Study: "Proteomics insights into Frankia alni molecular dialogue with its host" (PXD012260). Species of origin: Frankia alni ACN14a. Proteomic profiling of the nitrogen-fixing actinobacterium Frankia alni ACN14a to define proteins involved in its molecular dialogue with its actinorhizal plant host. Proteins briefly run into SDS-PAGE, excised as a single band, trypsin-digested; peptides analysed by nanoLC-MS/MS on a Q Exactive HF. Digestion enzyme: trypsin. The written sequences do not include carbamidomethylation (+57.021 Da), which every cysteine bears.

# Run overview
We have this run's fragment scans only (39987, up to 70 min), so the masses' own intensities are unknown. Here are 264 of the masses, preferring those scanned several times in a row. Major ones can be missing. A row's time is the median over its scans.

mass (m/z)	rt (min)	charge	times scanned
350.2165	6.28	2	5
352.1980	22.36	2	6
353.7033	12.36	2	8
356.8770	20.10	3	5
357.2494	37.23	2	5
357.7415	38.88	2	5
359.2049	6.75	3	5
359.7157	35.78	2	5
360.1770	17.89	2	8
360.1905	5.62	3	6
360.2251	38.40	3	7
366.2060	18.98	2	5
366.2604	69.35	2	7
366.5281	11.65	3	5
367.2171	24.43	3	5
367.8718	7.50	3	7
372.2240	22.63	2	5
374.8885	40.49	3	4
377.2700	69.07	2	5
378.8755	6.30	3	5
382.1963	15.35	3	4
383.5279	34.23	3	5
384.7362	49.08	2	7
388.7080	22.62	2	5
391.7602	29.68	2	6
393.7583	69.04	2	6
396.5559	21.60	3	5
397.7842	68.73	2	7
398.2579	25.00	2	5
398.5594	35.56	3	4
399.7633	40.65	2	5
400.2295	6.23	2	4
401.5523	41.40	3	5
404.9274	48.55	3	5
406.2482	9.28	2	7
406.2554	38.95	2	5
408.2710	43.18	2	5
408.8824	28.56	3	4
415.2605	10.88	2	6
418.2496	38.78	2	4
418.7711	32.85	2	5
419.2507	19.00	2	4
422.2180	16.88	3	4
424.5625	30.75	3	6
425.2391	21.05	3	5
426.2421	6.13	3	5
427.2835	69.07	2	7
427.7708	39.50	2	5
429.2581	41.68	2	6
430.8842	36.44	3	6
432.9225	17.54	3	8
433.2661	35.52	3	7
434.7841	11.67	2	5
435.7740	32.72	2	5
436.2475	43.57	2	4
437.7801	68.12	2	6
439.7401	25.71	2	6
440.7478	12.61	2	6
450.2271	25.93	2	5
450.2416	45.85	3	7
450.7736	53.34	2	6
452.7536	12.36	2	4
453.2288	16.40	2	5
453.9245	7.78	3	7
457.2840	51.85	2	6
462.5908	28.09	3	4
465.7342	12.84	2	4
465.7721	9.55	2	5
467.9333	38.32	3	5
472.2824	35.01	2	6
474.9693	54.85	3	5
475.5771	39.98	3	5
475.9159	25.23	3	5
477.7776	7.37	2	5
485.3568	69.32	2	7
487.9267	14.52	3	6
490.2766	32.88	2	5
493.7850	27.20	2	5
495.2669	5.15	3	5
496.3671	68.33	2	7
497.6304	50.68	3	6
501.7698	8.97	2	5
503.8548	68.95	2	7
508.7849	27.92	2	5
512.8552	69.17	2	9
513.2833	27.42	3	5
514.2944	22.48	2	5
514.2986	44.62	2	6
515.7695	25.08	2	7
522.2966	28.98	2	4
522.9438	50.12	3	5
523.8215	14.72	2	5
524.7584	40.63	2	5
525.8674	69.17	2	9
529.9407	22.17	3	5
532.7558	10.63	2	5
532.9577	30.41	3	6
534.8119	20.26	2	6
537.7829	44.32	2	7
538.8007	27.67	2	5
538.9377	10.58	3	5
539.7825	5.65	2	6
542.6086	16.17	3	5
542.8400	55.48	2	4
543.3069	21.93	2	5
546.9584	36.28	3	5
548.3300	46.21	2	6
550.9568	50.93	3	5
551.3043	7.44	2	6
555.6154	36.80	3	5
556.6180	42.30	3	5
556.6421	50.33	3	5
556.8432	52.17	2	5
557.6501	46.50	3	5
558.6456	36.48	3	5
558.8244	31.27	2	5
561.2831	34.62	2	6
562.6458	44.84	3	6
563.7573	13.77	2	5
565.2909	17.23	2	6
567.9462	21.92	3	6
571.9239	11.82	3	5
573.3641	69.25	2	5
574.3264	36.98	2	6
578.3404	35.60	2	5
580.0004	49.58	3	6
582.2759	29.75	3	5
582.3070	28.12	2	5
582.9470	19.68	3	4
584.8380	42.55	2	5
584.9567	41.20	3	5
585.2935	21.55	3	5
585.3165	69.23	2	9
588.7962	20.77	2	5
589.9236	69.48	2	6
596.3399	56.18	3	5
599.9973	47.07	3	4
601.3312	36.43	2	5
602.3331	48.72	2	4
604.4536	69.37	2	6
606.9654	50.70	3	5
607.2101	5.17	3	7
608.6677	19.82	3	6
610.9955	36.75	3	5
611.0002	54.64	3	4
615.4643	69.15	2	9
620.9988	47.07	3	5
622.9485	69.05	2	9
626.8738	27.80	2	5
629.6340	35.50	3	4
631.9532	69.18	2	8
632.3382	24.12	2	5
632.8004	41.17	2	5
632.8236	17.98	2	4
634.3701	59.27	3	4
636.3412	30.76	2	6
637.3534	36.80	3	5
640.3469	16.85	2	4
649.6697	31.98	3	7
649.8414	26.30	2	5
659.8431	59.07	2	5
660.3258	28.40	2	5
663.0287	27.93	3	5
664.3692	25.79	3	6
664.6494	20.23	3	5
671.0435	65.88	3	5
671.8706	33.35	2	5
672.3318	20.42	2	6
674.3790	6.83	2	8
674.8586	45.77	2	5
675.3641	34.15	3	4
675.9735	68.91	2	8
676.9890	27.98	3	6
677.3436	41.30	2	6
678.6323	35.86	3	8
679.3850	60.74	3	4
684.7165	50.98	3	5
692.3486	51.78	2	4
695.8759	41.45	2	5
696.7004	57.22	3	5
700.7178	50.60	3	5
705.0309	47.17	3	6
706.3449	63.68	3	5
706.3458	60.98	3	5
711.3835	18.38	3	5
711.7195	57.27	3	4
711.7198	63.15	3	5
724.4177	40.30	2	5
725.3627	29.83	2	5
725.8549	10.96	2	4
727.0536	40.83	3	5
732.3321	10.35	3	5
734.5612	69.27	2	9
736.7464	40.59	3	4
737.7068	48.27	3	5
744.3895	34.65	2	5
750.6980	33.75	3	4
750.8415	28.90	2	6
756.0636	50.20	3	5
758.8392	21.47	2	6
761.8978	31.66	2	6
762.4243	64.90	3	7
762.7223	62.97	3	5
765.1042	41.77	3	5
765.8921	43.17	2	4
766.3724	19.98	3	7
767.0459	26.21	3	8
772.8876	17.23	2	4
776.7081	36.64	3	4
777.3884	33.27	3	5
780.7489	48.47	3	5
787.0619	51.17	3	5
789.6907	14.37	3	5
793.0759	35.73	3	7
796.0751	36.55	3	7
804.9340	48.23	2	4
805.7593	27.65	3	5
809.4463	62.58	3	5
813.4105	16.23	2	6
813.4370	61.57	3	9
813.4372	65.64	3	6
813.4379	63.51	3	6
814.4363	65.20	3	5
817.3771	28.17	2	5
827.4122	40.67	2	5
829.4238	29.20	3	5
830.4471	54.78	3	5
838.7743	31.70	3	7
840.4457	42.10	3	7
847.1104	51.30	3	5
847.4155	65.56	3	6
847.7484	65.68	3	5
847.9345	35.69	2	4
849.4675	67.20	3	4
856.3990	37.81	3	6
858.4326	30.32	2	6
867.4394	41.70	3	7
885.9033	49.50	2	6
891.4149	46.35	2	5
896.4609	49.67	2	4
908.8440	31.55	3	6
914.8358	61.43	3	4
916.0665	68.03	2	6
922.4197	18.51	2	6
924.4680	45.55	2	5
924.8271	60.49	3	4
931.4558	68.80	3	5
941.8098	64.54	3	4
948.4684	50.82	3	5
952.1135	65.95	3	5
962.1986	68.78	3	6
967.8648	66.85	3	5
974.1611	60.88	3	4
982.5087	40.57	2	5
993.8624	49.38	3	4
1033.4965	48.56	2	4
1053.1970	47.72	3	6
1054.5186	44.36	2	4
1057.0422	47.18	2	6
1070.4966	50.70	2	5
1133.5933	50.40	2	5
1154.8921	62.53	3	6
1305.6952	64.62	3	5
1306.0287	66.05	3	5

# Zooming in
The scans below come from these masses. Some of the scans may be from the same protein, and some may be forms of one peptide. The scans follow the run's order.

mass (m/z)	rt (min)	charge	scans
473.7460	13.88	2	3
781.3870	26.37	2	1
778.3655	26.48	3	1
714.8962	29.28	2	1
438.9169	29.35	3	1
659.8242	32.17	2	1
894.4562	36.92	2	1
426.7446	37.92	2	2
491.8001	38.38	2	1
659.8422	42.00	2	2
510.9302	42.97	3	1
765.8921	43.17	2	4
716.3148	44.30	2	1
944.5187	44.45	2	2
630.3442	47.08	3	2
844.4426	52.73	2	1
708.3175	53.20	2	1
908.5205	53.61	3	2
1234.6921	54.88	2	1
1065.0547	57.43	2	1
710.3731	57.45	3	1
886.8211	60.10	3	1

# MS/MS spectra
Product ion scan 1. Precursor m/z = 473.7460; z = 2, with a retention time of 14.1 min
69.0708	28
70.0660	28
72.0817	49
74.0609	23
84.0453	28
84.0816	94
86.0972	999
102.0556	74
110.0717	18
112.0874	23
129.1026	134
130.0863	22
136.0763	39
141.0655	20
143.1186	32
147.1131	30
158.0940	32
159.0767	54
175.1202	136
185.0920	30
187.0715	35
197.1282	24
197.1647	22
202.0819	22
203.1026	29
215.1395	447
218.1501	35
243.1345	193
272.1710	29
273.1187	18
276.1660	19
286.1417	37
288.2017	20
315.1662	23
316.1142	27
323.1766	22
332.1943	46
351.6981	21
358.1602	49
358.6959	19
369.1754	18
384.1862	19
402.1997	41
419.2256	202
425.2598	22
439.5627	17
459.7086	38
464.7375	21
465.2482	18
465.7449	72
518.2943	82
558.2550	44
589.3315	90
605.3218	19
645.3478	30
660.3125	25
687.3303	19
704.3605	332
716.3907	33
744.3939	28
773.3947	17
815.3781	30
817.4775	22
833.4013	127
Annotated peaks:
y1	147.1131
y2	218.1501
y3	332.1943
y4	419.2256
y5	518.2943
y6	589.3315
y7	704.3605
y8	833.4013
b2	243.1345
b3	358.1602
y1-H2O	129.1026
y1-NH3	130.0863
y3-NH3	315.1662
y4-NH3	402.1997
y7-NH3	687.3303
a2	215.1395
precursor-H2O^2	464.7375
DA-CO internal	159.0767
DA internal	187.0715
SN internal	202.0819
SNA internal	273.1187
DAV internal	286.1417
EDA internal	316.1142
imm(V)	72.0817
imm(E-H2O)	84.0453
imm(K-NH3)	84.0816
imm(L/I)	86.0972
imm(E)	102.0556
Call: IEDAVSNAK (confidence 99%)
Protein: Chaperonin GroEL 4 (groEL4, Q0RB64) (or a close relative)

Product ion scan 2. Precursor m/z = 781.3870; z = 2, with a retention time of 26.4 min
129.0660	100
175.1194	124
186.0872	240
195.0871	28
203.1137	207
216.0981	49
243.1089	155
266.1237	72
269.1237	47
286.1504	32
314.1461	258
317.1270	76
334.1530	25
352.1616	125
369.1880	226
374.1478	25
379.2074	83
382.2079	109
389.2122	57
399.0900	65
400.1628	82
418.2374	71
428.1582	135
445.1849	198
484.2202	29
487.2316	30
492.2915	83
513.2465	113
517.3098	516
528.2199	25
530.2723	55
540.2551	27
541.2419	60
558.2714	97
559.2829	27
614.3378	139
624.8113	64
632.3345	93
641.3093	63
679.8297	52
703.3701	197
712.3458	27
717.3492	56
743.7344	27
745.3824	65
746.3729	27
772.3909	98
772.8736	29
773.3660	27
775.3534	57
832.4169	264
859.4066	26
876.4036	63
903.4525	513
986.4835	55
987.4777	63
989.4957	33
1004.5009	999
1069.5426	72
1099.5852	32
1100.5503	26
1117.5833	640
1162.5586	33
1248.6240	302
Annotated peaks:
y3	418.2374
y4	517.3098
y5	632.3345
y6	703.3701
y7	832.4169
y8	903.4525
y9	1004.5009
y10	1117.5833
y11	1248.6240
y11^2	624.8113
y13^2	717.3492
b2	129.0660
b3	186.0872
b4	314.1461
b5	445.1849
b6	558.2714
b9	859.4066
y9-H2O	986.4835
y9-NH3	987.4777
y10-H2O	1099.5852
y10-NH3	1100.5503
b5-NH3	428.1582
b6-H2O	540.2551
b6-NH3	541.2419
b7-H2O	641.3093
b8-H2O	712.3458
a4	286.1504
a6	530.2723
precursor-NH3^2	772.8736
GGQ internal	243.1089
GQM internal	317.1270
GGQM internal	374.1478
Call: AGGQMLTAEADVRDK (confidence 99%)
Protein: Short chain dehydrogenase (FRAAL3551, Q0RJW6)

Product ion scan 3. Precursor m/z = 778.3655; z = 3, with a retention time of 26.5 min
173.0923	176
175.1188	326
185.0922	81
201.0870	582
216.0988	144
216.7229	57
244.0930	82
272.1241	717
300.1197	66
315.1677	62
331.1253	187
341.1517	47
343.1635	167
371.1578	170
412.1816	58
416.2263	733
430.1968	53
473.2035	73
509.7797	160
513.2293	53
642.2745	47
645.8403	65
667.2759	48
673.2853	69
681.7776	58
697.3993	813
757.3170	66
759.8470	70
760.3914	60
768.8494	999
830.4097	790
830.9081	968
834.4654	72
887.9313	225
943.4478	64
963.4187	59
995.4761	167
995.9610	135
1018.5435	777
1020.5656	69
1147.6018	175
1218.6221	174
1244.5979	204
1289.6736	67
Annotated peaks: nothing assigned
Call: unassigned

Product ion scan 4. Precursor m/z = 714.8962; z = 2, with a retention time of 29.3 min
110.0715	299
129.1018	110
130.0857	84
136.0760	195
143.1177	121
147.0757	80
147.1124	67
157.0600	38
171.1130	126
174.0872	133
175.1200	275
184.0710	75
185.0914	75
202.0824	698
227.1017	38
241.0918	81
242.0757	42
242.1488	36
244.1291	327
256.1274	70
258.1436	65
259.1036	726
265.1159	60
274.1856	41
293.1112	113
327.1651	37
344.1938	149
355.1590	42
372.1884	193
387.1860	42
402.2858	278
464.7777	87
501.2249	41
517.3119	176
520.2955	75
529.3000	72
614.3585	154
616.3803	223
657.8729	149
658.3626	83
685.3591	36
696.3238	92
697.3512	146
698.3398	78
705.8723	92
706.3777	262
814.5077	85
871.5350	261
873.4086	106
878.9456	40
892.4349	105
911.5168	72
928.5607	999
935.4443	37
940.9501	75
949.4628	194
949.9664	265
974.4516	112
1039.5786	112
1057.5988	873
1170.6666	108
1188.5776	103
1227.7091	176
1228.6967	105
Annotated peaks:
y1	175.1200
y2	274.1856
y3	402.2858
y4	517.3119
y5	616.3803
y7	814.5077
y8	871.5350
y9	928.5607
y9^2	464.7777
y10	1057.5988
y10^2	529.3000
y11	1170.6666
y12	1227.7091
y12^2	614.3585
y13^2	657.8729
b2	202.0824
b3	259.1036
b4	372.1884
b5	501.2249
y9-NH3	911.5168
y10-H2O	1039.5786
y10-H2O^2	520.2955
b2-H2O	184.0710
b3-H2O	241.0918
b3-NH3	242.0757
b4-NH3	355.1590
b8-H2O	696.3238
a2	174.0872
a4	344.1938
precursor-NH3^2	706.3777
GL-CO internal	143.1177
GL internal	171.1130
DK internal	244.1291
SGL internal	258.1436
SGLE internal	387.1860
Call: NSGLEGGVVVDKVR (confidence 99%)
Protein: Chaperonin GroEL 4 (groEL4, Q0RB64) (or a close relative)

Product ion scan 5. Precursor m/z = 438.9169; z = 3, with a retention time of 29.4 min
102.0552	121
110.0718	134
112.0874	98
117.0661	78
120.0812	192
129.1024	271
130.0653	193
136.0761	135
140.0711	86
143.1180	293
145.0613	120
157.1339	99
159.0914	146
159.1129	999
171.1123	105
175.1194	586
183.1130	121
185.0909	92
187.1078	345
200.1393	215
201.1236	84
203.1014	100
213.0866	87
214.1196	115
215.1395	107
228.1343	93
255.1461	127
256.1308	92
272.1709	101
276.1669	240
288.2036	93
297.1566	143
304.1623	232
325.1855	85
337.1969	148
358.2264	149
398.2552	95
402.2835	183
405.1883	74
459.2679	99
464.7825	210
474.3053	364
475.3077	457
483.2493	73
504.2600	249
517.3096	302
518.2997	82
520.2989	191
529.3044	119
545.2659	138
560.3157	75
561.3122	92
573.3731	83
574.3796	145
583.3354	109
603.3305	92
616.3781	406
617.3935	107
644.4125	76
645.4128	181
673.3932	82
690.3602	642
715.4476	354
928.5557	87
Against scan 4, the neutral mass is about 114.05 Da lighter. Recurring here: scan 4's y1, y3, y4, y5, y9, y9^2 and y10^2.
Annotated peaks:
y1	175.1194
y3	402.2835
y4	517.3096
y5	616.3781
y6	715.4476
y6^2	358.2264
y9	928.5557
y9^2	464.7825
y10^2	529.3044
b2	145.0613
y10-H2O^2	520.2989
a2	117.0661
GGV internal	214.1196
imm(E)	102.0552
imm(R-NH3)	112.0874
Call: SGLEGGVVVDKVR (confidence 99%)
Protein: Chaperonin GroEL 4 (groEL4, Q0RB64) (or a close relative)

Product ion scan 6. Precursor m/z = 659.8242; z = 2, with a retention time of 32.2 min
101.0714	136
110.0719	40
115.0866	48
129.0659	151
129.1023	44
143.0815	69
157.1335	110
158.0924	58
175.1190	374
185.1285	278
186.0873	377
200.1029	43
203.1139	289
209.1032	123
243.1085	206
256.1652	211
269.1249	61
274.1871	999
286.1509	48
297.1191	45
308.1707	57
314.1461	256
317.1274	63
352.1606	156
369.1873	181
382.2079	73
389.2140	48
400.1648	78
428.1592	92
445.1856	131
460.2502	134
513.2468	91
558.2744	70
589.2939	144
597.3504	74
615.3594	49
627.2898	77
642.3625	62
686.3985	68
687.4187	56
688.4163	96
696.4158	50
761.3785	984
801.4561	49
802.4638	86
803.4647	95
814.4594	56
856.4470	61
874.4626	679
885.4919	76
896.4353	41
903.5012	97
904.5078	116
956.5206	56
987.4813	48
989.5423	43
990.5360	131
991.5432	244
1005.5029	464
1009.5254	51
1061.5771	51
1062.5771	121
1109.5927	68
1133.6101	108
Compared with scan 2, this peptide measures about 243.13 Da lighter. The peaks in common include that scan's b2, b3, b4, b5 and b6. Shifted by that mass: that scan's y4 to 274.1871 (y2 here), y5 to 389.2140 (y3 here), y6 to 460.2502 (y4 here), y7 to 589.2939 (y5 here), y9 to 761.3785 (y7 here).
Annotated peaks:
y1	175.1190
y2	274.1871
y3	389.2140
y4	460.2502
y5	589.2939
y7	761.3785
y8	874.4626
y9	1005.5029
b2	129.0659
b3	186.0873
b4	314.1461
b5	445.1856
b6	558.2744
y8-H2O	856.4470
b4-NH3	297.1191
b5-NH3	428.1592
a2	101.0714
a3	158.0924
a4	286.1509
GGQ internal	243.1085
GQM internal	317.1274
Call: AGGQMLTAEADVR (confidence 99%)
Protein: Short chain dehydrogenase (FRAAL3551, Q0RJW6)

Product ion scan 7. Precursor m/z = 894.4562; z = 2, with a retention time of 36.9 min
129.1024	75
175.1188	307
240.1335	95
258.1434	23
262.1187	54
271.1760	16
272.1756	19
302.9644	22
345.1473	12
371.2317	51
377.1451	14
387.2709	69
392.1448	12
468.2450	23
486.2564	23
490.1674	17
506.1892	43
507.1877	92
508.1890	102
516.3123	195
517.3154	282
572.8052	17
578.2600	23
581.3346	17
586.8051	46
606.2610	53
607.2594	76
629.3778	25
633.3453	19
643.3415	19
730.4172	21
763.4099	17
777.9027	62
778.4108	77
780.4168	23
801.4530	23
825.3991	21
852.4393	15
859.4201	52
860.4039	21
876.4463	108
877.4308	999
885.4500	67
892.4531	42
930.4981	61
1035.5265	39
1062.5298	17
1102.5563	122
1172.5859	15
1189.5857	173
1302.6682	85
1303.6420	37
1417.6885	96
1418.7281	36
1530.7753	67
Annotated peaks:
y1	175.1188
y3	387.2709
y6	629.3778
y7	730.4172
y8	801.4530
y9	930.4981
y11	1102.5563
y12	1189.5857
y13	1302.6682
y14	1417.6885
y15	1530.7753
b2	258.1434
b3	371.2317
b4	486.2564
b2-H2O	240.1335
b4-H2O	468.2450
b5-H2O	581.3346
precursor-H2O^2	885.4500
Call: EKLDLSGDEATGANIVR (confidence 99%)
Protein: Chaperonin GroEL 4 (groEL4, Q0RB64) (or a close relative)

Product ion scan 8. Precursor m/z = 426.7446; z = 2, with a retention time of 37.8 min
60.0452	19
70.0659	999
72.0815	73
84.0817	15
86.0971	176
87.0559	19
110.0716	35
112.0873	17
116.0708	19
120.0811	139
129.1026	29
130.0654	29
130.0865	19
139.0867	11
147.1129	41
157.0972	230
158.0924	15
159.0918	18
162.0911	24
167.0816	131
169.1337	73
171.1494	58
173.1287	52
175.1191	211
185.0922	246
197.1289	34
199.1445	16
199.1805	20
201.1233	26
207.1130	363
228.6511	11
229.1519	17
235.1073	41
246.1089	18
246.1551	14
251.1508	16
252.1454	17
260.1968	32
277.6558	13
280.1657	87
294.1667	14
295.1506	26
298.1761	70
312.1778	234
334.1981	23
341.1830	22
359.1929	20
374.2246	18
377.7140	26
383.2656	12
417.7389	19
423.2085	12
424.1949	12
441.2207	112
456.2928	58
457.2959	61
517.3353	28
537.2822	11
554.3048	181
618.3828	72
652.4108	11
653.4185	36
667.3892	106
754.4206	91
Annotated peaks:
y1	147.1129
y2	260.1968
y5	517.3353
y6	618.3828
b2	235.1073
y1-H2O	129.1026
y1-NH3	130.0865
y7-H2O^2	374.2246
a1	60.0452
a2	207.1130
precursor-H2O^2	417.7389
TGS internal	246.1089
TGSL internal	359.1929
imm(K-NH3)	84.0817
imm(L/I)	86.0971
imm(F)	120.0811
Call: SFTGSLLK (confidence 99%)
Protein: Short chain dehydrogenase (FRAAL3551, Q0RJW6)

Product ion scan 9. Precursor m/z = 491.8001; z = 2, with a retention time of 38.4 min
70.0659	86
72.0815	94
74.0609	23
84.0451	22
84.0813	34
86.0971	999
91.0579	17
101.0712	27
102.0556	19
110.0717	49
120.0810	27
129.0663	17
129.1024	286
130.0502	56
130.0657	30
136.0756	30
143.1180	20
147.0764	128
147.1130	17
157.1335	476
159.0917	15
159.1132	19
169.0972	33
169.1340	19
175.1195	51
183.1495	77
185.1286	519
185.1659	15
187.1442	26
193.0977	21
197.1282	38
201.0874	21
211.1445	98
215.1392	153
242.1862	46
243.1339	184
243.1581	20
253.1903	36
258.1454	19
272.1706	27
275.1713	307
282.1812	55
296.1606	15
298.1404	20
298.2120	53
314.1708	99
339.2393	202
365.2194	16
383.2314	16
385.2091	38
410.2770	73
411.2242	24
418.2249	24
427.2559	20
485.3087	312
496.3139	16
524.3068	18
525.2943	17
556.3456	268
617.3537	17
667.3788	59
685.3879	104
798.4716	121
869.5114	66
Annotated peaks:
y1	147.0764
y2	275.1713
y4	485.3087
y4^2	243.1581
y5	556.3456
y6	685.3879
y7	798.4716
y8	869.5114
b2	185.1286
b3	298.2120
b4	427.2559
y1-H2O	129.0663
y1-NH3	130.0502
y2-NH3	258.1454
y6-H2O	667.3788
a2	157.1335
AP internal	169.0972
PI-CO internal	183.1495
EA internal	201.0874
PI internal	211.1445
LE-CO internal	215.1392
IK internal	242.1862
LE internal	243.1339
API internal	282.1812
ALE-H2O internal	296.1606
EAP internal	298.1404
ALE internal	314.1708
PIK internal	339.2393
ALEA internal	385.2091
APIK internal	410.2770
LEAP internal	411.2242
imm(P)	70.0659
imm(E-H2O)	84.0451
imm(K-NH3)	84.0813
imm(L/I)	86.0971
imm(Q)	101.0712
imm(E)	102.0556
Call: LALEAPIKQ (confidence 99%)
Protein: Chaperonin GroEL 4 (groEL4, Q0RB64) (or a close relative)

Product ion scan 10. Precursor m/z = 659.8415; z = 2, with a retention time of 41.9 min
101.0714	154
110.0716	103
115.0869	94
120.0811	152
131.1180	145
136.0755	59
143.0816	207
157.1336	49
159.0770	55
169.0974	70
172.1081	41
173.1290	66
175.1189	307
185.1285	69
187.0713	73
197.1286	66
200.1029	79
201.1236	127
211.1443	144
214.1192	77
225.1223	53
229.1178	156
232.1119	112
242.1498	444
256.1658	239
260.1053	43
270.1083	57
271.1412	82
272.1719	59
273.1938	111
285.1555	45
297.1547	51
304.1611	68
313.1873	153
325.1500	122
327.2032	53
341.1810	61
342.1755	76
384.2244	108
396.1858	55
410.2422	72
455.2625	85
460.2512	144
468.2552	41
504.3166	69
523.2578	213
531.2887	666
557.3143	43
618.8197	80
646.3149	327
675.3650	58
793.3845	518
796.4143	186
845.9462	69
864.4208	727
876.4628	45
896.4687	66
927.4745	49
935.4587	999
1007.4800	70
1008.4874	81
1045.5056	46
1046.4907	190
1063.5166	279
Annotated peaks:
y1	175.1189
y2	304.1611
y4	460.2512
y5	531.2887
y6	646.3149
y7	793.3845
y8	864.4208
y9	935.4587
y10	1063.5166
b2	143.0816
b3	256.1658
b4	384.2244
b5	455.2625
y10-H2O	1045.5056
y10-NH3	1046.4907
y10-H2O^2	523.2578
a2	115.0869
AL-CO internal	157.1336
DA-CO internal	159.0770
QA-CO internal	172.1081
AL internal	185.1285
DA internal	187.0713
QA internal	200.1029
VE-CO internal	201.1236
VE internal	229.1178
LQ internal	242.1498
QAA internal	271.1412
ALQ internal	313.1873
imm(Q)	101.0714
imm(F)	120.0811
Call: AALQAAFDAGVER (confidence 99%)
Protein: Short chain dehydrogenase (FRAAL3551, Q0RJW6)

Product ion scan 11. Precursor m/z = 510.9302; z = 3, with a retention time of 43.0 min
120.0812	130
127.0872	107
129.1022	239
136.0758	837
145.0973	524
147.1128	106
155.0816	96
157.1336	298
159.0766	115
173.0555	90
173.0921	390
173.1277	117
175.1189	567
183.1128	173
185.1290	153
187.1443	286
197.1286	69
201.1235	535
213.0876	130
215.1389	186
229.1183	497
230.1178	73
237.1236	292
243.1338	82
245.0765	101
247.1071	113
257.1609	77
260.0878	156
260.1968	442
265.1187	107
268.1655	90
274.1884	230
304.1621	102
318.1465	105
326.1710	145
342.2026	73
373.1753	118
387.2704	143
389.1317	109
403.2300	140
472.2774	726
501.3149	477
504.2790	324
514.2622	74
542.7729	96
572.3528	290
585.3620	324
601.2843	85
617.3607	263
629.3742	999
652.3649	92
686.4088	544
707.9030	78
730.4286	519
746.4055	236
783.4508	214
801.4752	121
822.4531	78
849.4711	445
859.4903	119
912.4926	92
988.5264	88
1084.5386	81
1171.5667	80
Compared with scan 7, this peptide measures about 257.13 Da lighter. Recurring here: scan 7's y1, y3, y6 and y7.
Annotated peaks:
y1	175.1189
y2	274.1884
y3	387.2704
y4	501.3149
y5	572.3528
y6	629.3742
y7	730.4286
b2	229.1183
b3	342.2026
b6	601.2843
y2-NH3	257.1609
y8-H2O	783.4508
y9-H2O	912.4926
y10-H2O^2	514.2622
y11-H2O	1084.5386
y11-H2O^2	542.7729
y12-H2O	1171.5667
a2	201.1235
SGD internal	260.0878
DLSG internal	373.1753
SGDE internal	389.1317
Call: LDLSGDEATGANIVR (confidence 99%)
Protein: Chaperonin GroEL 4 (groEL4, Q0RB64) (or a close relative)
Likely co-fragmented peptide: ATYTLPDLK, charge 2, m/z 511.28; its peaks: y1 147.1128, b2 173.0921, y2 260.1968, y4 472.2774, y5 585.3620, y6 686.4088, y7 849.4711

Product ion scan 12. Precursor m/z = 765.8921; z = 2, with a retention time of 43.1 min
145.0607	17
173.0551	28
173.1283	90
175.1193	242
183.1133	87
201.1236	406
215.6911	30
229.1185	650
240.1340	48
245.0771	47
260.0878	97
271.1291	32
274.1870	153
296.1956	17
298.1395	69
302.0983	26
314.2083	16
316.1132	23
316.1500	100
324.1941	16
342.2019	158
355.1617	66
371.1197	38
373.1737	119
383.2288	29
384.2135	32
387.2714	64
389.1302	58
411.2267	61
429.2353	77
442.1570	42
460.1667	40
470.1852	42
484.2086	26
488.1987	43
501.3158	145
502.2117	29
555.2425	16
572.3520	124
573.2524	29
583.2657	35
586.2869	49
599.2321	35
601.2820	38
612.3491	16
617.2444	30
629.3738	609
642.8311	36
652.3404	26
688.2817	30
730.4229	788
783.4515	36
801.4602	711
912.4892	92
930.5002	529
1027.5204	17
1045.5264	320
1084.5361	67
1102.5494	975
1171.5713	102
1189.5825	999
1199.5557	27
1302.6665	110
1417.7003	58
The same neutral mass as scan 11, at another charge and at about the same time. Recurring here: that scan's b6, y1, y2, y3, y4, y5, y6 and y7.
Annotated peaks:
y1	175.1193
y2	274.1870
y3	387.2714
y4	501.3158
y5	572.3520
y6	629.3738
y7	730.4229
y8	801.4602
y9	930.5002
y10	1045.5264
y11	1102.5494
y12	1189.5825
y13	1302.6665
y14	1417.7003
b2	229.1185
b3	342.2019
b4	429.2353
b6	601.2820
y6-NH3	612.3491
y8-H2O	783.4515
y9-H2O	912.4892
y10-H2O	1027.5204
y11-H2O	1084.5361
y12-H2O	1171.5713
y12-H2O^2	586.2869
y13-H2O^2	642.8311
b3-H2O	324.1941
b4-H2O	411.2267
a2	201.1236
a3	314.2083
SG internal	145.0607
GD internal	173.0551
DE internal	245.0771
SGD internal	260.0878
DLS-H2O internal	298.1395
GDE internal	302.0983
DEA internal	316.1132
DLS internal	316.1500
DLSG internal	373.1737
SGDE internal	389.1302
Call: LDLSGDEATGANIVR (confidence 99%)
Protein: Chaperonin GroEL 4 (groEL4, Q0RB64) (or a close relative)

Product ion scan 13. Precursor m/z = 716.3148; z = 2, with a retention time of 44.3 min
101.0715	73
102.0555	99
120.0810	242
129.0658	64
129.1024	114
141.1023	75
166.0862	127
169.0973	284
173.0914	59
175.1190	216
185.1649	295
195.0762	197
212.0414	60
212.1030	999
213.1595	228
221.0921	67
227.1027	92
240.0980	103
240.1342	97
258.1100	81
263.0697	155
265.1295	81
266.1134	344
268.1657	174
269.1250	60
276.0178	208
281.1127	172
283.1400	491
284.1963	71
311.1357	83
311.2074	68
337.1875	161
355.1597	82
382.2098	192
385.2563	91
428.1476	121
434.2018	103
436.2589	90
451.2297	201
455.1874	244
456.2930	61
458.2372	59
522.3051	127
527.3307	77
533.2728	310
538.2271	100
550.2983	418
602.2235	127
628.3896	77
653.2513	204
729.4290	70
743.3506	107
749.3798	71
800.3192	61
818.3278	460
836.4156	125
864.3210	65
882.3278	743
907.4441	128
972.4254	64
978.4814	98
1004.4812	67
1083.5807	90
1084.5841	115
Annotated peaks:
y1	166.0862
y2	281.1127
y3	428.1476
y9	882.3278
b2	212.1030
b3	283.1400
b5	451.2297
b6	550.2983
b12	1004.4812
y9-CH4SO	818.3278
y9-H2O	864.3210
b2-NH3	195.0762
b3-H2O	265.1295
b3-NH3	266.1134
b5-NH3	434.2018
b6-NH3	533.2728
a6	522.3051
PA-CO internal	141.1023
PA internal	169.0973
APA internal	240.1342
M[+15.9949]D internal	263.0697
PAV internal	268.1657
PGGG internal	269.1250
PAPA internal	337.1875
PGGGGE internal	455.1874
imm(E)	102.0555
imm(F)	120.0810
Call: NPAPAVPGGGGEM[+15.9949]DF (confidence 99%)
Protein: Chaperonin GroEL 4 (groEL4, Q0RB64)

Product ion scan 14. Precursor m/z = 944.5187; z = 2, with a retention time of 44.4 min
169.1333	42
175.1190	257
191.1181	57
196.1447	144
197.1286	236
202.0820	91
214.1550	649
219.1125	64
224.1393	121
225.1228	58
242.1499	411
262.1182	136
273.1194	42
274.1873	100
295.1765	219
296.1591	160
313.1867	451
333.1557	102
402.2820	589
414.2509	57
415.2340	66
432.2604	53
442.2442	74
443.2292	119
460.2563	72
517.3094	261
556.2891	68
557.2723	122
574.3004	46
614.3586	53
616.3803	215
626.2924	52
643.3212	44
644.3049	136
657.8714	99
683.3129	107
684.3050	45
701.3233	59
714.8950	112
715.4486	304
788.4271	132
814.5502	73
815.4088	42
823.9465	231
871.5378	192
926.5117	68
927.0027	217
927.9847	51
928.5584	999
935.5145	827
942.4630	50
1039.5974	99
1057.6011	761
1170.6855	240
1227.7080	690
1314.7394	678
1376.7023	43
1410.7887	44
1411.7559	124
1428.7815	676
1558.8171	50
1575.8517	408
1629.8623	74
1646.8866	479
Against scan 4, this peptide measures about 459.24 Da heavier. Recurring here: scan 4's y5, y8, y9, y10, y11, y12, y12^2 and y13^2.
Annotated peaks:
y1	175.1190
y2	274.1873
y3	402.2820
y4	517.3094
y5	616.3803
y6	715.4486
y8	871.5378
y9	928.5584
y10	1057.6011
y11	1170.6855
y12	1227.7080
y12^2	614.3586
y13	1314.7394
y13^2	657.8714
y14	1428.7815
y14^2	714.8950
y15	1575.8517
y15^2	788.4271
y16	1646.8866
y16^2	823.9465
b2	242.1499
b3	313.1867
b4	460.2563
b5	574.3004
y10-H2O	1039.5974
y14-NH3	1411.7559
y15-NH3	1558.8171
y16-NH3	1629.8623
b2-H2O	224.1393
b2-NH3	225.1228
b3-H2O	295.1765
b3-NH3	296.1591
b4-H2O	442.2442
b4-NH3	443.2292
b5-H2O	556.2891
b5-NH3	557.2723
b6-H2O	643.3212
b6-NH3	644.3049
b7-NH3	701.3233
b9-H2O	942.4630
a2	214.1550
a4	432.2604
precursor-H2O^2	935.5145
AF-CO internal	191.1181
NS internal	202.0820
AF internal	219.1125
FN internal	262.1182
AFN internal	333.1557
Call: QIAFNSGLEGGVVVDKVR (confidence 99%)
Protein: Chaperonin GroEL 4 (groEL4, Q0RB64) (or a close relative)

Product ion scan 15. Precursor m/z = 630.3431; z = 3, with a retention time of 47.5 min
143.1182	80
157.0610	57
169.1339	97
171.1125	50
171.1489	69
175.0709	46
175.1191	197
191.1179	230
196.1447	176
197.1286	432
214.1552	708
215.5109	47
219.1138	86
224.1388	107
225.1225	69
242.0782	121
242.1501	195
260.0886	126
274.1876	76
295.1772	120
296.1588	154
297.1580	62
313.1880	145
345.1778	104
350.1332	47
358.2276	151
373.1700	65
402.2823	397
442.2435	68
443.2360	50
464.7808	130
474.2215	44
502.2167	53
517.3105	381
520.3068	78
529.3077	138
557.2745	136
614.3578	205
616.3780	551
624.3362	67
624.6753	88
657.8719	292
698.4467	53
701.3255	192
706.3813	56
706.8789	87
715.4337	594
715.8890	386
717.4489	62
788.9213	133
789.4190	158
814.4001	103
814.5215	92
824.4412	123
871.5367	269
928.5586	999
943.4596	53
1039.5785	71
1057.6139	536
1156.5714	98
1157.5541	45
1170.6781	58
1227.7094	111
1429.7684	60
Relative to scan 14, this peptide measures about 0.98 Da heavier. The peaks in common include that scan's y4, y5, y8, y9, y11, y12, y12^2 and y13^2. Moved by the same mass, divided by the ion's charge: scan 14's y14 to 1429.7684, y15^2 to 788.9213, y16^2 to 824.4412.
Annotated peaks:
y1	175.1191
y2	274.1876
y3	402.2823
y4	517.3105
y5	616.3780
y6^2	358.2276
y7	814.5215
y8	871.5367
y9	928.5586
y9^2	464.7808
y10^2	529.3077
y11	1170.6781
y12	1227.7094
y12^2	614.3578
y13^2	657.8719
y14	1429.7684
y15^2	788.9213
y16^2	824.4412
b2	242.1501
b3	313.1880
y14-H2O^2	706.3813
y14-NH3^2	706.8789
b2-H2O	224.1388
b2-NH3	225.1225
b3-H2O	295.1772
b3-NH3	296.1588
b4-H2O	442.2435
b5-H2O	557.2745
b7-H2O	701.3255
b9-H2O	943.4596
b12-H2O	1156.5714
b12-NH3	1157.5541
a2	214.1552
precursor-H2O^3	624.3362
GL-CO internal	143.1182
GL internal	171.1125
AF-CO internal	191.1179
AF internal	219.1138
N[+0.9840]SG-H2O internal	242.0782
N[+0.9840]SG internal	260.0886
FN[+0.9840]S internal	350.1332
N[+0.9840]SGL internal	373.1700
precursor-H2O^3+i	624.6753
y15^2+i	789.4190
Call: QIAFN[+0.9840]SGLEGGVVVDKVR (confidence 99%)
Protein: Chaperonin GroEL 4 (groEL4, Q0RB64) (or a close relative)

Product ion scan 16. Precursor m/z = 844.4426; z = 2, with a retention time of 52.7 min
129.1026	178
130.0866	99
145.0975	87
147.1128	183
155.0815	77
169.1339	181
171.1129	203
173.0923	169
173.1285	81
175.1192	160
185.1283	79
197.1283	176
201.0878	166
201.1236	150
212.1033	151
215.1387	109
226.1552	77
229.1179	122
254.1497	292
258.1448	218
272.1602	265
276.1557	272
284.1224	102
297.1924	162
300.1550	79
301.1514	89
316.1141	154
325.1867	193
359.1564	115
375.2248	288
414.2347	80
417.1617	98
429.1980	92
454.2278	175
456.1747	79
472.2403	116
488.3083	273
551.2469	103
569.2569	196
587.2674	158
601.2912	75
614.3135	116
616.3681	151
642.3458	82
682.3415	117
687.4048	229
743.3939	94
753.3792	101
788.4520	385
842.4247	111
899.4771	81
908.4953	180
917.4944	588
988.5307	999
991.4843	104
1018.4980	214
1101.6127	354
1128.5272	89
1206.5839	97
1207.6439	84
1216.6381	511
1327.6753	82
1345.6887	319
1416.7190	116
Annotated peaks:
y1	147.1128
y2	276.1557
y3	375.2248
y4	488.3083
y5	616.3681
y6	687.4048
y7	788.4520
y8	917.4944
y9	988.5307
y10	1101.6127
y11	1216.6381
y12	1345.6887
y13	1416.7190
b2	171.1129
b3	272.1602
b5	472.2403
b6	587.2674
y1-H2O	129.1026
y1-NH3	130.0866
y2-H2O	258.1448
y8-H2O	899.4771
y12-H2O	1327.6753
b3-H2O	254.1497
b4-H2O	325.1867
b5-H2O	454.2278
b6-H2O	569.2569
b7-H2O	682.3415
b8-H2O	753.3792
TA-CO internal	145.0975
TA-H2O internal	155.0815
TA internal	173.0923
LA internal	185.1283
AE internal	201.0878
DL-CO internal	201.1236
DL internal	229.1179
DLA internal	300.1550
TAQ internal	301.1514
AED internal	316.1141
GTAE internal	359.1564
TAQL internal	414.2347
TAED internal	417.1617
AEDL internal	429.1980
Call: LGTAEDLAETAQLVEK (confidence 99%)
Protein: Short chain dehydrogenase (FRAAL3551, Q0RJW6)

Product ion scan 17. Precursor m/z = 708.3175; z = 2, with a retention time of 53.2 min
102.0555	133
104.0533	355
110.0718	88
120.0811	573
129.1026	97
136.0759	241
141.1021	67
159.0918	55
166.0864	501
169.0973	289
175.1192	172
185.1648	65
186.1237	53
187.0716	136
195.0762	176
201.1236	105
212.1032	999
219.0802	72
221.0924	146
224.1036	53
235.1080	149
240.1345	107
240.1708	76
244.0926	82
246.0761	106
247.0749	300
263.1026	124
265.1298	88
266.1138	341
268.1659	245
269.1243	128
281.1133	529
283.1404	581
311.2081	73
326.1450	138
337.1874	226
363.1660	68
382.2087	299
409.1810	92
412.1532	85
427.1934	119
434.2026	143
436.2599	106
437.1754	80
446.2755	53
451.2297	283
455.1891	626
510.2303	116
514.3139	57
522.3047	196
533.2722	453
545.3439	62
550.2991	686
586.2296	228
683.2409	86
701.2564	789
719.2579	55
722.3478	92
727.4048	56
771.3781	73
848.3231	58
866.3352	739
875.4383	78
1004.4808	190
Against scan 13, this peptide measures about 15.99 Da lighter. Shared peaks include scan 13's b2, b3, b5, b6, b12, y1 and y2. Moved by the same mass: scan 13's y3 to 412.1532, y9 to 866.3352.
Annotated peaks:
y1	166.0864
y2	281.1133
y3	412.1532
y9	866.3352
b2	212.1032
b3	283.1404
b5	451.2297
b6	550.2991
b11	875.4383
b12	1004.4808
y2-H2O	263.1026
y9-H2O	848.3231
b2-NH3	195.0762
b3-H2O	265.1298
b3-NH3	266.1138
b4-NH3	363.1660
b5-NH3	434.2026
b6-NH3	533.2722
a6	522.3047
PA-CO internal	141.1021
PA internal	169.0973
GE internal	187.0716
MD-CO internal	219.0802
APA internal	240.1345
GGE internal	244.0926
MD internal	247.0749
PAV internal	268.1659
PGGG internal	269.1243
PGGGG internal	326.1450
PAPA internal	337.1874
PGGGGE internal	455.1891
imm(E)	102.0555
imm(M)	104.0533
imm(F)	120.0811
Call: NPAPAVPGGGGEMDF (confidence 99%)
Protein: Chaperonin GroEL 4 (groEL4, Q0RB64)

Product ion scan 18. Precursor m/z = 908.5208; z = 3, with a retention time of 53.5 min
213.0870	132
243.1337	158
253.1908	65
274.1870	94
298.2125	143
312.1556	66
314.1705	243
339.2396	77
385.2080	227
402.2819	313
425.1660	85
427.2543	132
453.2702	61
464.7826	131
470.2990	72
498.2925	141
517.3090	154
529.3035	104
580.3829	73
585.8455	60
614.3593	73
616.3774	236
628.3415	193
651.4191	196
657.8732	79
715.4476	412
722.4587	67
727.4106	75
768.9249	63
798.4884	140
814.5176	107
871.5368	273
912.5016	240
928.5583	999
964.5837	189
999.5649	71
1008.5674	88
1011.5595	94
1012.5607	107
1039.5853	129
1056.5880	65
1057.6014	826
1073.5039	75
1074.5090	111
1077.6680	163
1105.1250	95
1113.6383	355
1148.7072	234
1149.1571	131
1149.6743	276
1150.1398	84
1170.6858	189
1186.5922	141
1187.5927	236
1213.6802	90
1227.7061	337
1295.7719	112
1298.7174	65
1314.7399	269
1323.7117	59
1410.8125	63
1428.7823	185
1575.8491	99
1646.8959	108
Compared with scan 14, this peptide measures about 835.52 Da heavier. Shared peaks include scan 14's y11, y12, y12^2, y13, y13^2, y14, y15 and y16. Shifted by that mass: that scan's b2 to 1077.6680 (b10 here), b3 to 1148.7072 (b11 here), b4 to 1295.7719 (b12 here).
Annotated peaks:
y2	274.1870
y3	402.2819
y4	517.3090
y5	616.3774
y6	715.4476
y7	814.5176
y8	871.5368
y9	928.5583
y9^2	464.7826
y10	1057.6014
y10^2	529.3035
y11	1170.6858
y11^2	585.8455
y12	1227.7061
y12^2	614.3593
y13	1314.7399
y13^2	657.8732
y14	1428.7823
y15	1575.8491
y16	1646.8959
y19^2	1008.5674
y21^2	1113.6383
y22^2	1149.1571
y23^2	1213.6802
b3	298.2125
b4	427.2543
b5	498.2925
b9	964.5837
b10	1077.6680
b11	1148.7072
b12	1295.7719
y10-H2O	1039.5853
y19-H2O^2	999.5649
y20-NH3^2	1056.5880
y21-NH3^2	1105.1250
b15-NH3^2	768.9249
a5	470.2990
LE internal	243.1337
ALE internal	314.1705
PIK internal	339.2396
ALEA internal	385.2080
PIKQI internal	580.3829
PIKQIA internal	651.4191
Call: LALEAPIKQIAFNSGLEGGVVVDKVR (confidence 99%)
Protein: Chaperonin GroEL 4 (groEL4, Q0RB64) (or a close relative)
Likely co-fragmented peptide: LFGDHPYATAIPDPDVVGQVGPAEVR, charge 3, m/z 907.47; its peaks: y6 628.3415, y7 727.4106, y10 1011.5595, b10 1073.5039, b11 1186.5922

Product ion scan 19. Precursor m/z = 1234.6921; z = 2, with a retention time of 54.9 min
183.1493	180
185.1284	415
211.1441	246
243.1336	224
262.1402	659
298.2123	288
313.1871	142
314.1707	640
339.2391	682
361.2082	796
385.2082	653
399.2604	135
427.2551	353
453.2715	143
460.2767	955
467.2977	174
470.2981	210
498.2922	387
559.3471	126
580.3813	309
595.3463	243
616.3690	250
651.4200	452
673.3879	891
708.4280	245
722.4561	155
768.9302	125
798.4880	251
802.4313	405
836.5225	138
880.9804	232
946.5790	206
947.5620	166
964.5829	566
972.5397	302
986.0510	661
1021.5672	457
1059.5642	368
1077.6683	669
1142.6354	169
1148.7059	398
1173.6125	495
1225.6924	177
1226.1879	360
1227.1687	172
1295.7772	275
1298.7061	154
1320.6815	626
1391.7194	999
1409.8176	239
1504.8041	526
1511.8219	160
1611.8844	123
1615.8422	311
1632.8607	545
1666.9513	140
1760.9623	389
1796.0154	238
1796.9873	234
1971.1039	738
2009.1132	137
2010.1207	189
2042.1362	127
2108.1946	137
Compared with scan 18, the neutral mass is about 255.17 Da lighter. Shared peaks include scan 18's b3, b4, b5, b9, b10, b11 and b12. Shifted by that mass: that scan's y4 to 262.1402 (y2 here), y5 to 361.2082 (y3 here), y6 to 460.2767 (y4 here), y7 to 559.3471 (y5 here), y8 to 616.3690 (y6 here).
Annotated peaks:
y2	262.1402
y3	361.2082
y4	460.2767
y5	559.3471
y6	616.3690
y7	673.3879
y8	802.4313
y10	972.5397
y11	1059.5642
y12	1173.6125
y13	1320.6815
y14	1391.7194
y15	1504.8041
y16	1632.8607
y17	1760.9623
y17^2	880.9804
y19	1971.1039
y19^2	986.0510
y20	2042.1362
y20^2	1021.5672
y22^2	1142.6354
b2	185.1284
b3	298.2123
b4	427.2551
b5	498.2922
b6	595.3463
b7	708.4280
b8	836.5225
b9	964.5829
b10	1077.6683
b11	1148.7059
b12	1295.7772
b13	1409.8176
b16	1666.9513
b17	1796.0154
b20	2009.1132
b21	2108.1946
y16-NH3	1615.8422
b9-H2O	946.5790
b9-NH3	947.5620
b15-NH3^2	768.9302
a4	399.2604
a5	470.2981
precursor-H2O^2	1225.6924
precursor-NH3^2	1226.1879
PI-CO internal	183.1493
PI internal	211.1441
LE internal	243.1336
QIA internal	313.1871
ALE internal	314.1707
PIK internal	339.2391
ALEA internal	385.2082
PIKQ internal	467.2977
PIKQI internal	580.3813
PIKQIA internal	651.4200
b20+i	2010.1207
Call: LALEAPIKQIAFNSGLEGGVVVDK (confidence 99%)
Protein: Chaperonin GroEL 4 (groEL4, Q0RB64) (or a close relative)

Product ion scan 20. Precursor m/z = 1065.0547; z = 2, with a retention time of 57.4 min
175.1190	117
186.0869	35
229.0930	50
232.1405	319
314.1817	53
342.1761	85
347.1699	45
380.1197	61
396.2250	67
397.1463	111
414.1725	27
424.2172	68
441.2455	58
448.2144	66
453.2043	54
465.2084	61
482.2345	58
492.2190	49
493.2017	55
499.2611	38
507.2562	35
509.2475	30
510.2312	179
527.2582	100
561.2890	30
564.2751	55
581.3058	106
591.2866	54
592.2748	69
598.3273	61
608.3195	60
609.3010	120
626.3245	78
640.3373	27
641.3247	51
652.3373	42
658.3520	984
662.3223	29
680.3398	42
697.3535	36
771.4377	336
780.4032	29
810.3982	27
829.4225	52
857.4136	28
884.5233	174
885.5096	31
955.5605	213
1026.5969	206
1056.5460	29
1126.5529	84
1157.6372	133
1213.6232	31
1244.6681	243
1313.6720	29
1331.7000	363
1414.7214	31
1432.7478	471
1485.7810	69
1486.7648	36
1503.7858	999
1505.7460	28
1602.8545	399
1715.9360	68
Annotated peaks:
y1	175.1190
y2	232.1405
y3	347.1699
y4	448.2144
y6	658.3520
y7	771.4377
y8	884.5233
y9	955.5605
y10	1026.5969
y11	1157.6372
y12	1244.6681
y13	1331.7000
y14	1432.7478
y15	1503.7858
y16	1602.8545
y17	1715.9360
b2	186.0869
b5	414.1725
b6	527.2582
b7	626.3245
y6-H2O	640.3373
y6-NH3	641.3247
y15-H2O	1485.7810
y15-NH3	1486.7648
b5-NH3	397.1463
b6-H2O	509.2475
b6-NH3	510.2312
b7-H2O	608.3195
b7-NH3	609.3010
b8-NH3	680.3398
b9-H2O	780.4032
a6	499.2611
a7	598.3273
precursor-NH3^2	1056.5460
GGN internal	229.0930
GGNL internal	342.1761
Call: GQGGNLVATSSMAALLPLTDGR (confidence 99%)
Protein: Short chain dehydrogenase (FRAAL3551, Q0RJW6)

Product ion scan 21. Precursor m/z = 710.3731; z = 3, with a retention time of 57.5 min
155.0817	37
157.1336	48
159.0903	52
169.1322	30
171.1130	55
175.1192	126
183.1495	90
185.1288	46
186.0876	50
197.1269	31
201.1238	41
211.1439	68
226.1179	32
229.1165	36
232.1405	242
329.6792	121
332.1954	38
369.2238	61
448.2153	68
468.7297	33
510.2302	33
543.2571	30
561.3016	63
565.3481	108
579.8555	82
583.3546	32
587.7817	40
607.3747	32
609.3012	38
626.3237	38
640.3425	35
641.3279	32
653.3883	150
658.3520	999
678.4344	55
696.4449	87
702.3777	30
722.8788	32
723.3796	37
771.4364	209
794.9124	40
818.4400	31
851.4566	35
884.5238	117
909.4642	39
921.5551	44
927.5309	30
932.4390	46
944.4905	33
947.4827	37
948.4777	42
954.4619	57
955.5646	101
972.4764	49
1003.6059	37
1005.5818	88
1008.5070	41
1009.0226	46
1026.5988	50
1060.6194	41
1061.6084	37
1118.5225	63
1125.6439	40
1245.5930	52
The same neutral mass as scan 20, at another charge and at about the same time. The peaks in common include that scan's y1, y2, y4, y6, y7, y8, y9 and y10.
Annotated peaks:
y1	175.1192
y2	232.1405
y4	448.2153
y5	561.3016
y6	658.3520
y6^2	329.6792
y7	771.4364
y8	884.5238
y9	955.5646
y10	1026.5988
b2	186.0876
b7	626.3237
b11	972.4764
b14	1245.5930
y6-H2O	640.3425
y6-NH3	641.3279
b6-NH3	510.2302
b7-NH3	609.3012
b11-H2O	954.4619
AL-CO internal	157.1336
VA internal	171.1130
LP-CO internal	183.1495
AL internal	185.1288
LP internal	211.1439
Call: GQGGNLVATSSMAALLPLTDGR (confidence 99%)
Protein: Short chain dehydrogenase (FRAAL3551, Q0RJW6)

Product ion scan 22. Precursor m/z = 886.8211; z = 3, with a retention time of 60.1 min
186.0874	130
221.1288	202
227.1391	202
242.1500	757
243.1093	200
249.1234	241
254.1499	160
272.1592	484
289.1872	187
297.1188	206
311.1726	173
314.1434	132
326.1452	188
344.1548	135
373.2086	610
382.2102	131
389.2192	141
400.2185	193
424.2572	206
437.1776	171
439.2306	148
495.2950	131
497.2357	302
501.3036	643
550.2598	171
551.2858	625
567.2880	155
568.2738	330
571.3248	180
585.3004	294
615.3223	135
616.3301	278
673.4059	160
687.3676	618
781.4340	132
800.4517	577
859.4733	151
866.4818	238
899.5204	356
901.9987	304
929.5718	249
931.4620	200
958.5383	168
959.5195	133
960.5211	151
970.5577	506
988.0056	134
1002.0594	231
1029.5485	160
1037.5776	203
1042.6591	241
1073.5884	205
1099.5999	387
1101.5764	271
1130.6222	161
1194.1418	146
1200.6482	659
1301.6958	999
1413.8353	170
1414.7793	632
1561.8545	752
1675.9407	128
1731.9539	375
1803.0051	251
Annotated peaks:
y3	373.2086
y4	501.3036
y5	616.3301
y6	687.3676
y7	800.4517
y8	899.5204
y9	970.5577
y10	1099.5999
y11	1200.6482
y12	1301.6958
y13	1414.7793
y14	1561.8545
y14^2	781.4340
y16	1731.9539
y16^2	866.4818
y17	1803.0051
y17^2	901.9987
y18^2	958.5383
y19^2	1002.0594
y20^2	1037.5776
y23^2	1194.1418
b3	272.1592
b4	400.2185
b6	585.3004
y4-H2O^2	242.1500
b3-H2O	254.1499
b4-H2O	382.2102
b5-NH3	497.2357
b6-H2O	567.2880
b6-NH3	568.2738
NA internal	186.0874
QN internal	243.1093
QNA internal	314.1434
NAAS internal	344.1548
AGLF internal	389.2192
Call: SALQNAASIAGLFLTTEAVIADKPEK (confidence 99%)
Protein: Chaperonin GroEL 4 (groEL4, Q0RB64)

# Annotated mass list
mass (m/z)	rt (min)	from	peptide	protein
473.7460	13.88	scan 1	IEDAVSNAK	groEL4 (or a close relative)
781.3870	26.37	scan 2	AGGQMLTAEADVRDK	Short chain dehydrogenase (Q0RJW6)
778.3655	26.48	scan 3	unknown	-
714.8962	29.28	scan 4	NSGLEGGVVVDKVR	groEL4 (or a close relative)
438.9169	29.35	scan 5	SGLEGGVVVDKVR	groEL4 (or a close relative)
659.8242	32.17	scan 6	AGGQMLTAEADVR	Short chain dehydrogenase (Q0RJW6)
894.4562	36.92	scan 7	EKLDLSGDEATGANIVR	groEL4 (or a close relative)
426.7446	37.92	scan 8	SFTGSLLK	Short chain dehydrogenase (Q0RJW6)
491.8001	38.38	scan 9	LALEAPIKQ	groEL4 (or a close relative)
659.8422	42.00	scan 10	AALQAAFDAGVER	Short chain dehydrogenase (Q0RJW6)
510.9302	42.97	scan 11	LDLSGDEATGANIVR	groEL4 (or a close relative)
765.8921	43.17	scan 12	LDLSGDEATGANIVR	groEL4 (or a close relative)
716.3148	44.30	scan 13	NPAPAVPGGGGEM[+15.9949]DF	groEL4
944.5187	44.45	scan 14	QIAFNSGLEGGVVVDKVR	groEL4 (or a close relative)
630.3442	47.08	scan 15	QIAFN[+0.9840]SGLEGGVVVDKVR	groEL4 (or a close relative)
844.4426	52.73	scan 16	LGTAEDLAETAQLVEK	Short chain dehydrogenase (Q0RJW6)
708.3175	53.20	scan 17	NPAPAVPGGGGEMDF	groEL4
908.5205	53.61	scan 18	LALEAPIKQIAFNSGLEGGVVVDKVR	groEL4 (or a close relative)
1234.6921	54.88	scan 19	LALEAPIKQIAFNSGLEGGVVVDK	groEL4 (or a close relative)
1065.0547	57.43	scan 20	GQGGNLVATSSMAALLPLTDGR	Short chain dehydrogenase (Q0RJW6)
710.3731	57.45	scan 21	GQGGNLVATSSMAALLPLTDGR	Short chain dehydrogenase (Q0RJW6)
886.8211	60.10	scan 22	SALQNAASIAGLFLTTEAVIADKPEK	groEL4

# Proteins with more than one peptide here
- Scans 1, 4, 5, 7, 9, 11, 12, 13, 14, 15, 17, 18, 19 and 22: 11 peptides of Chaperonin GroEL 4 (groEL4, Q0RB64). These scans cover residues 394-402, 426-468 and 500-540 of its 540 residues. 9 of the peptides could also come from a close relative.
- Scans 2, 6, 8, 10, 16, 20 and 21: 6 peptides of Short chain dehydrogenase (FRAAL3551, Q0RJW6). These scans cover residues 41-84, 137-158 and 251-258 of its 267 residues.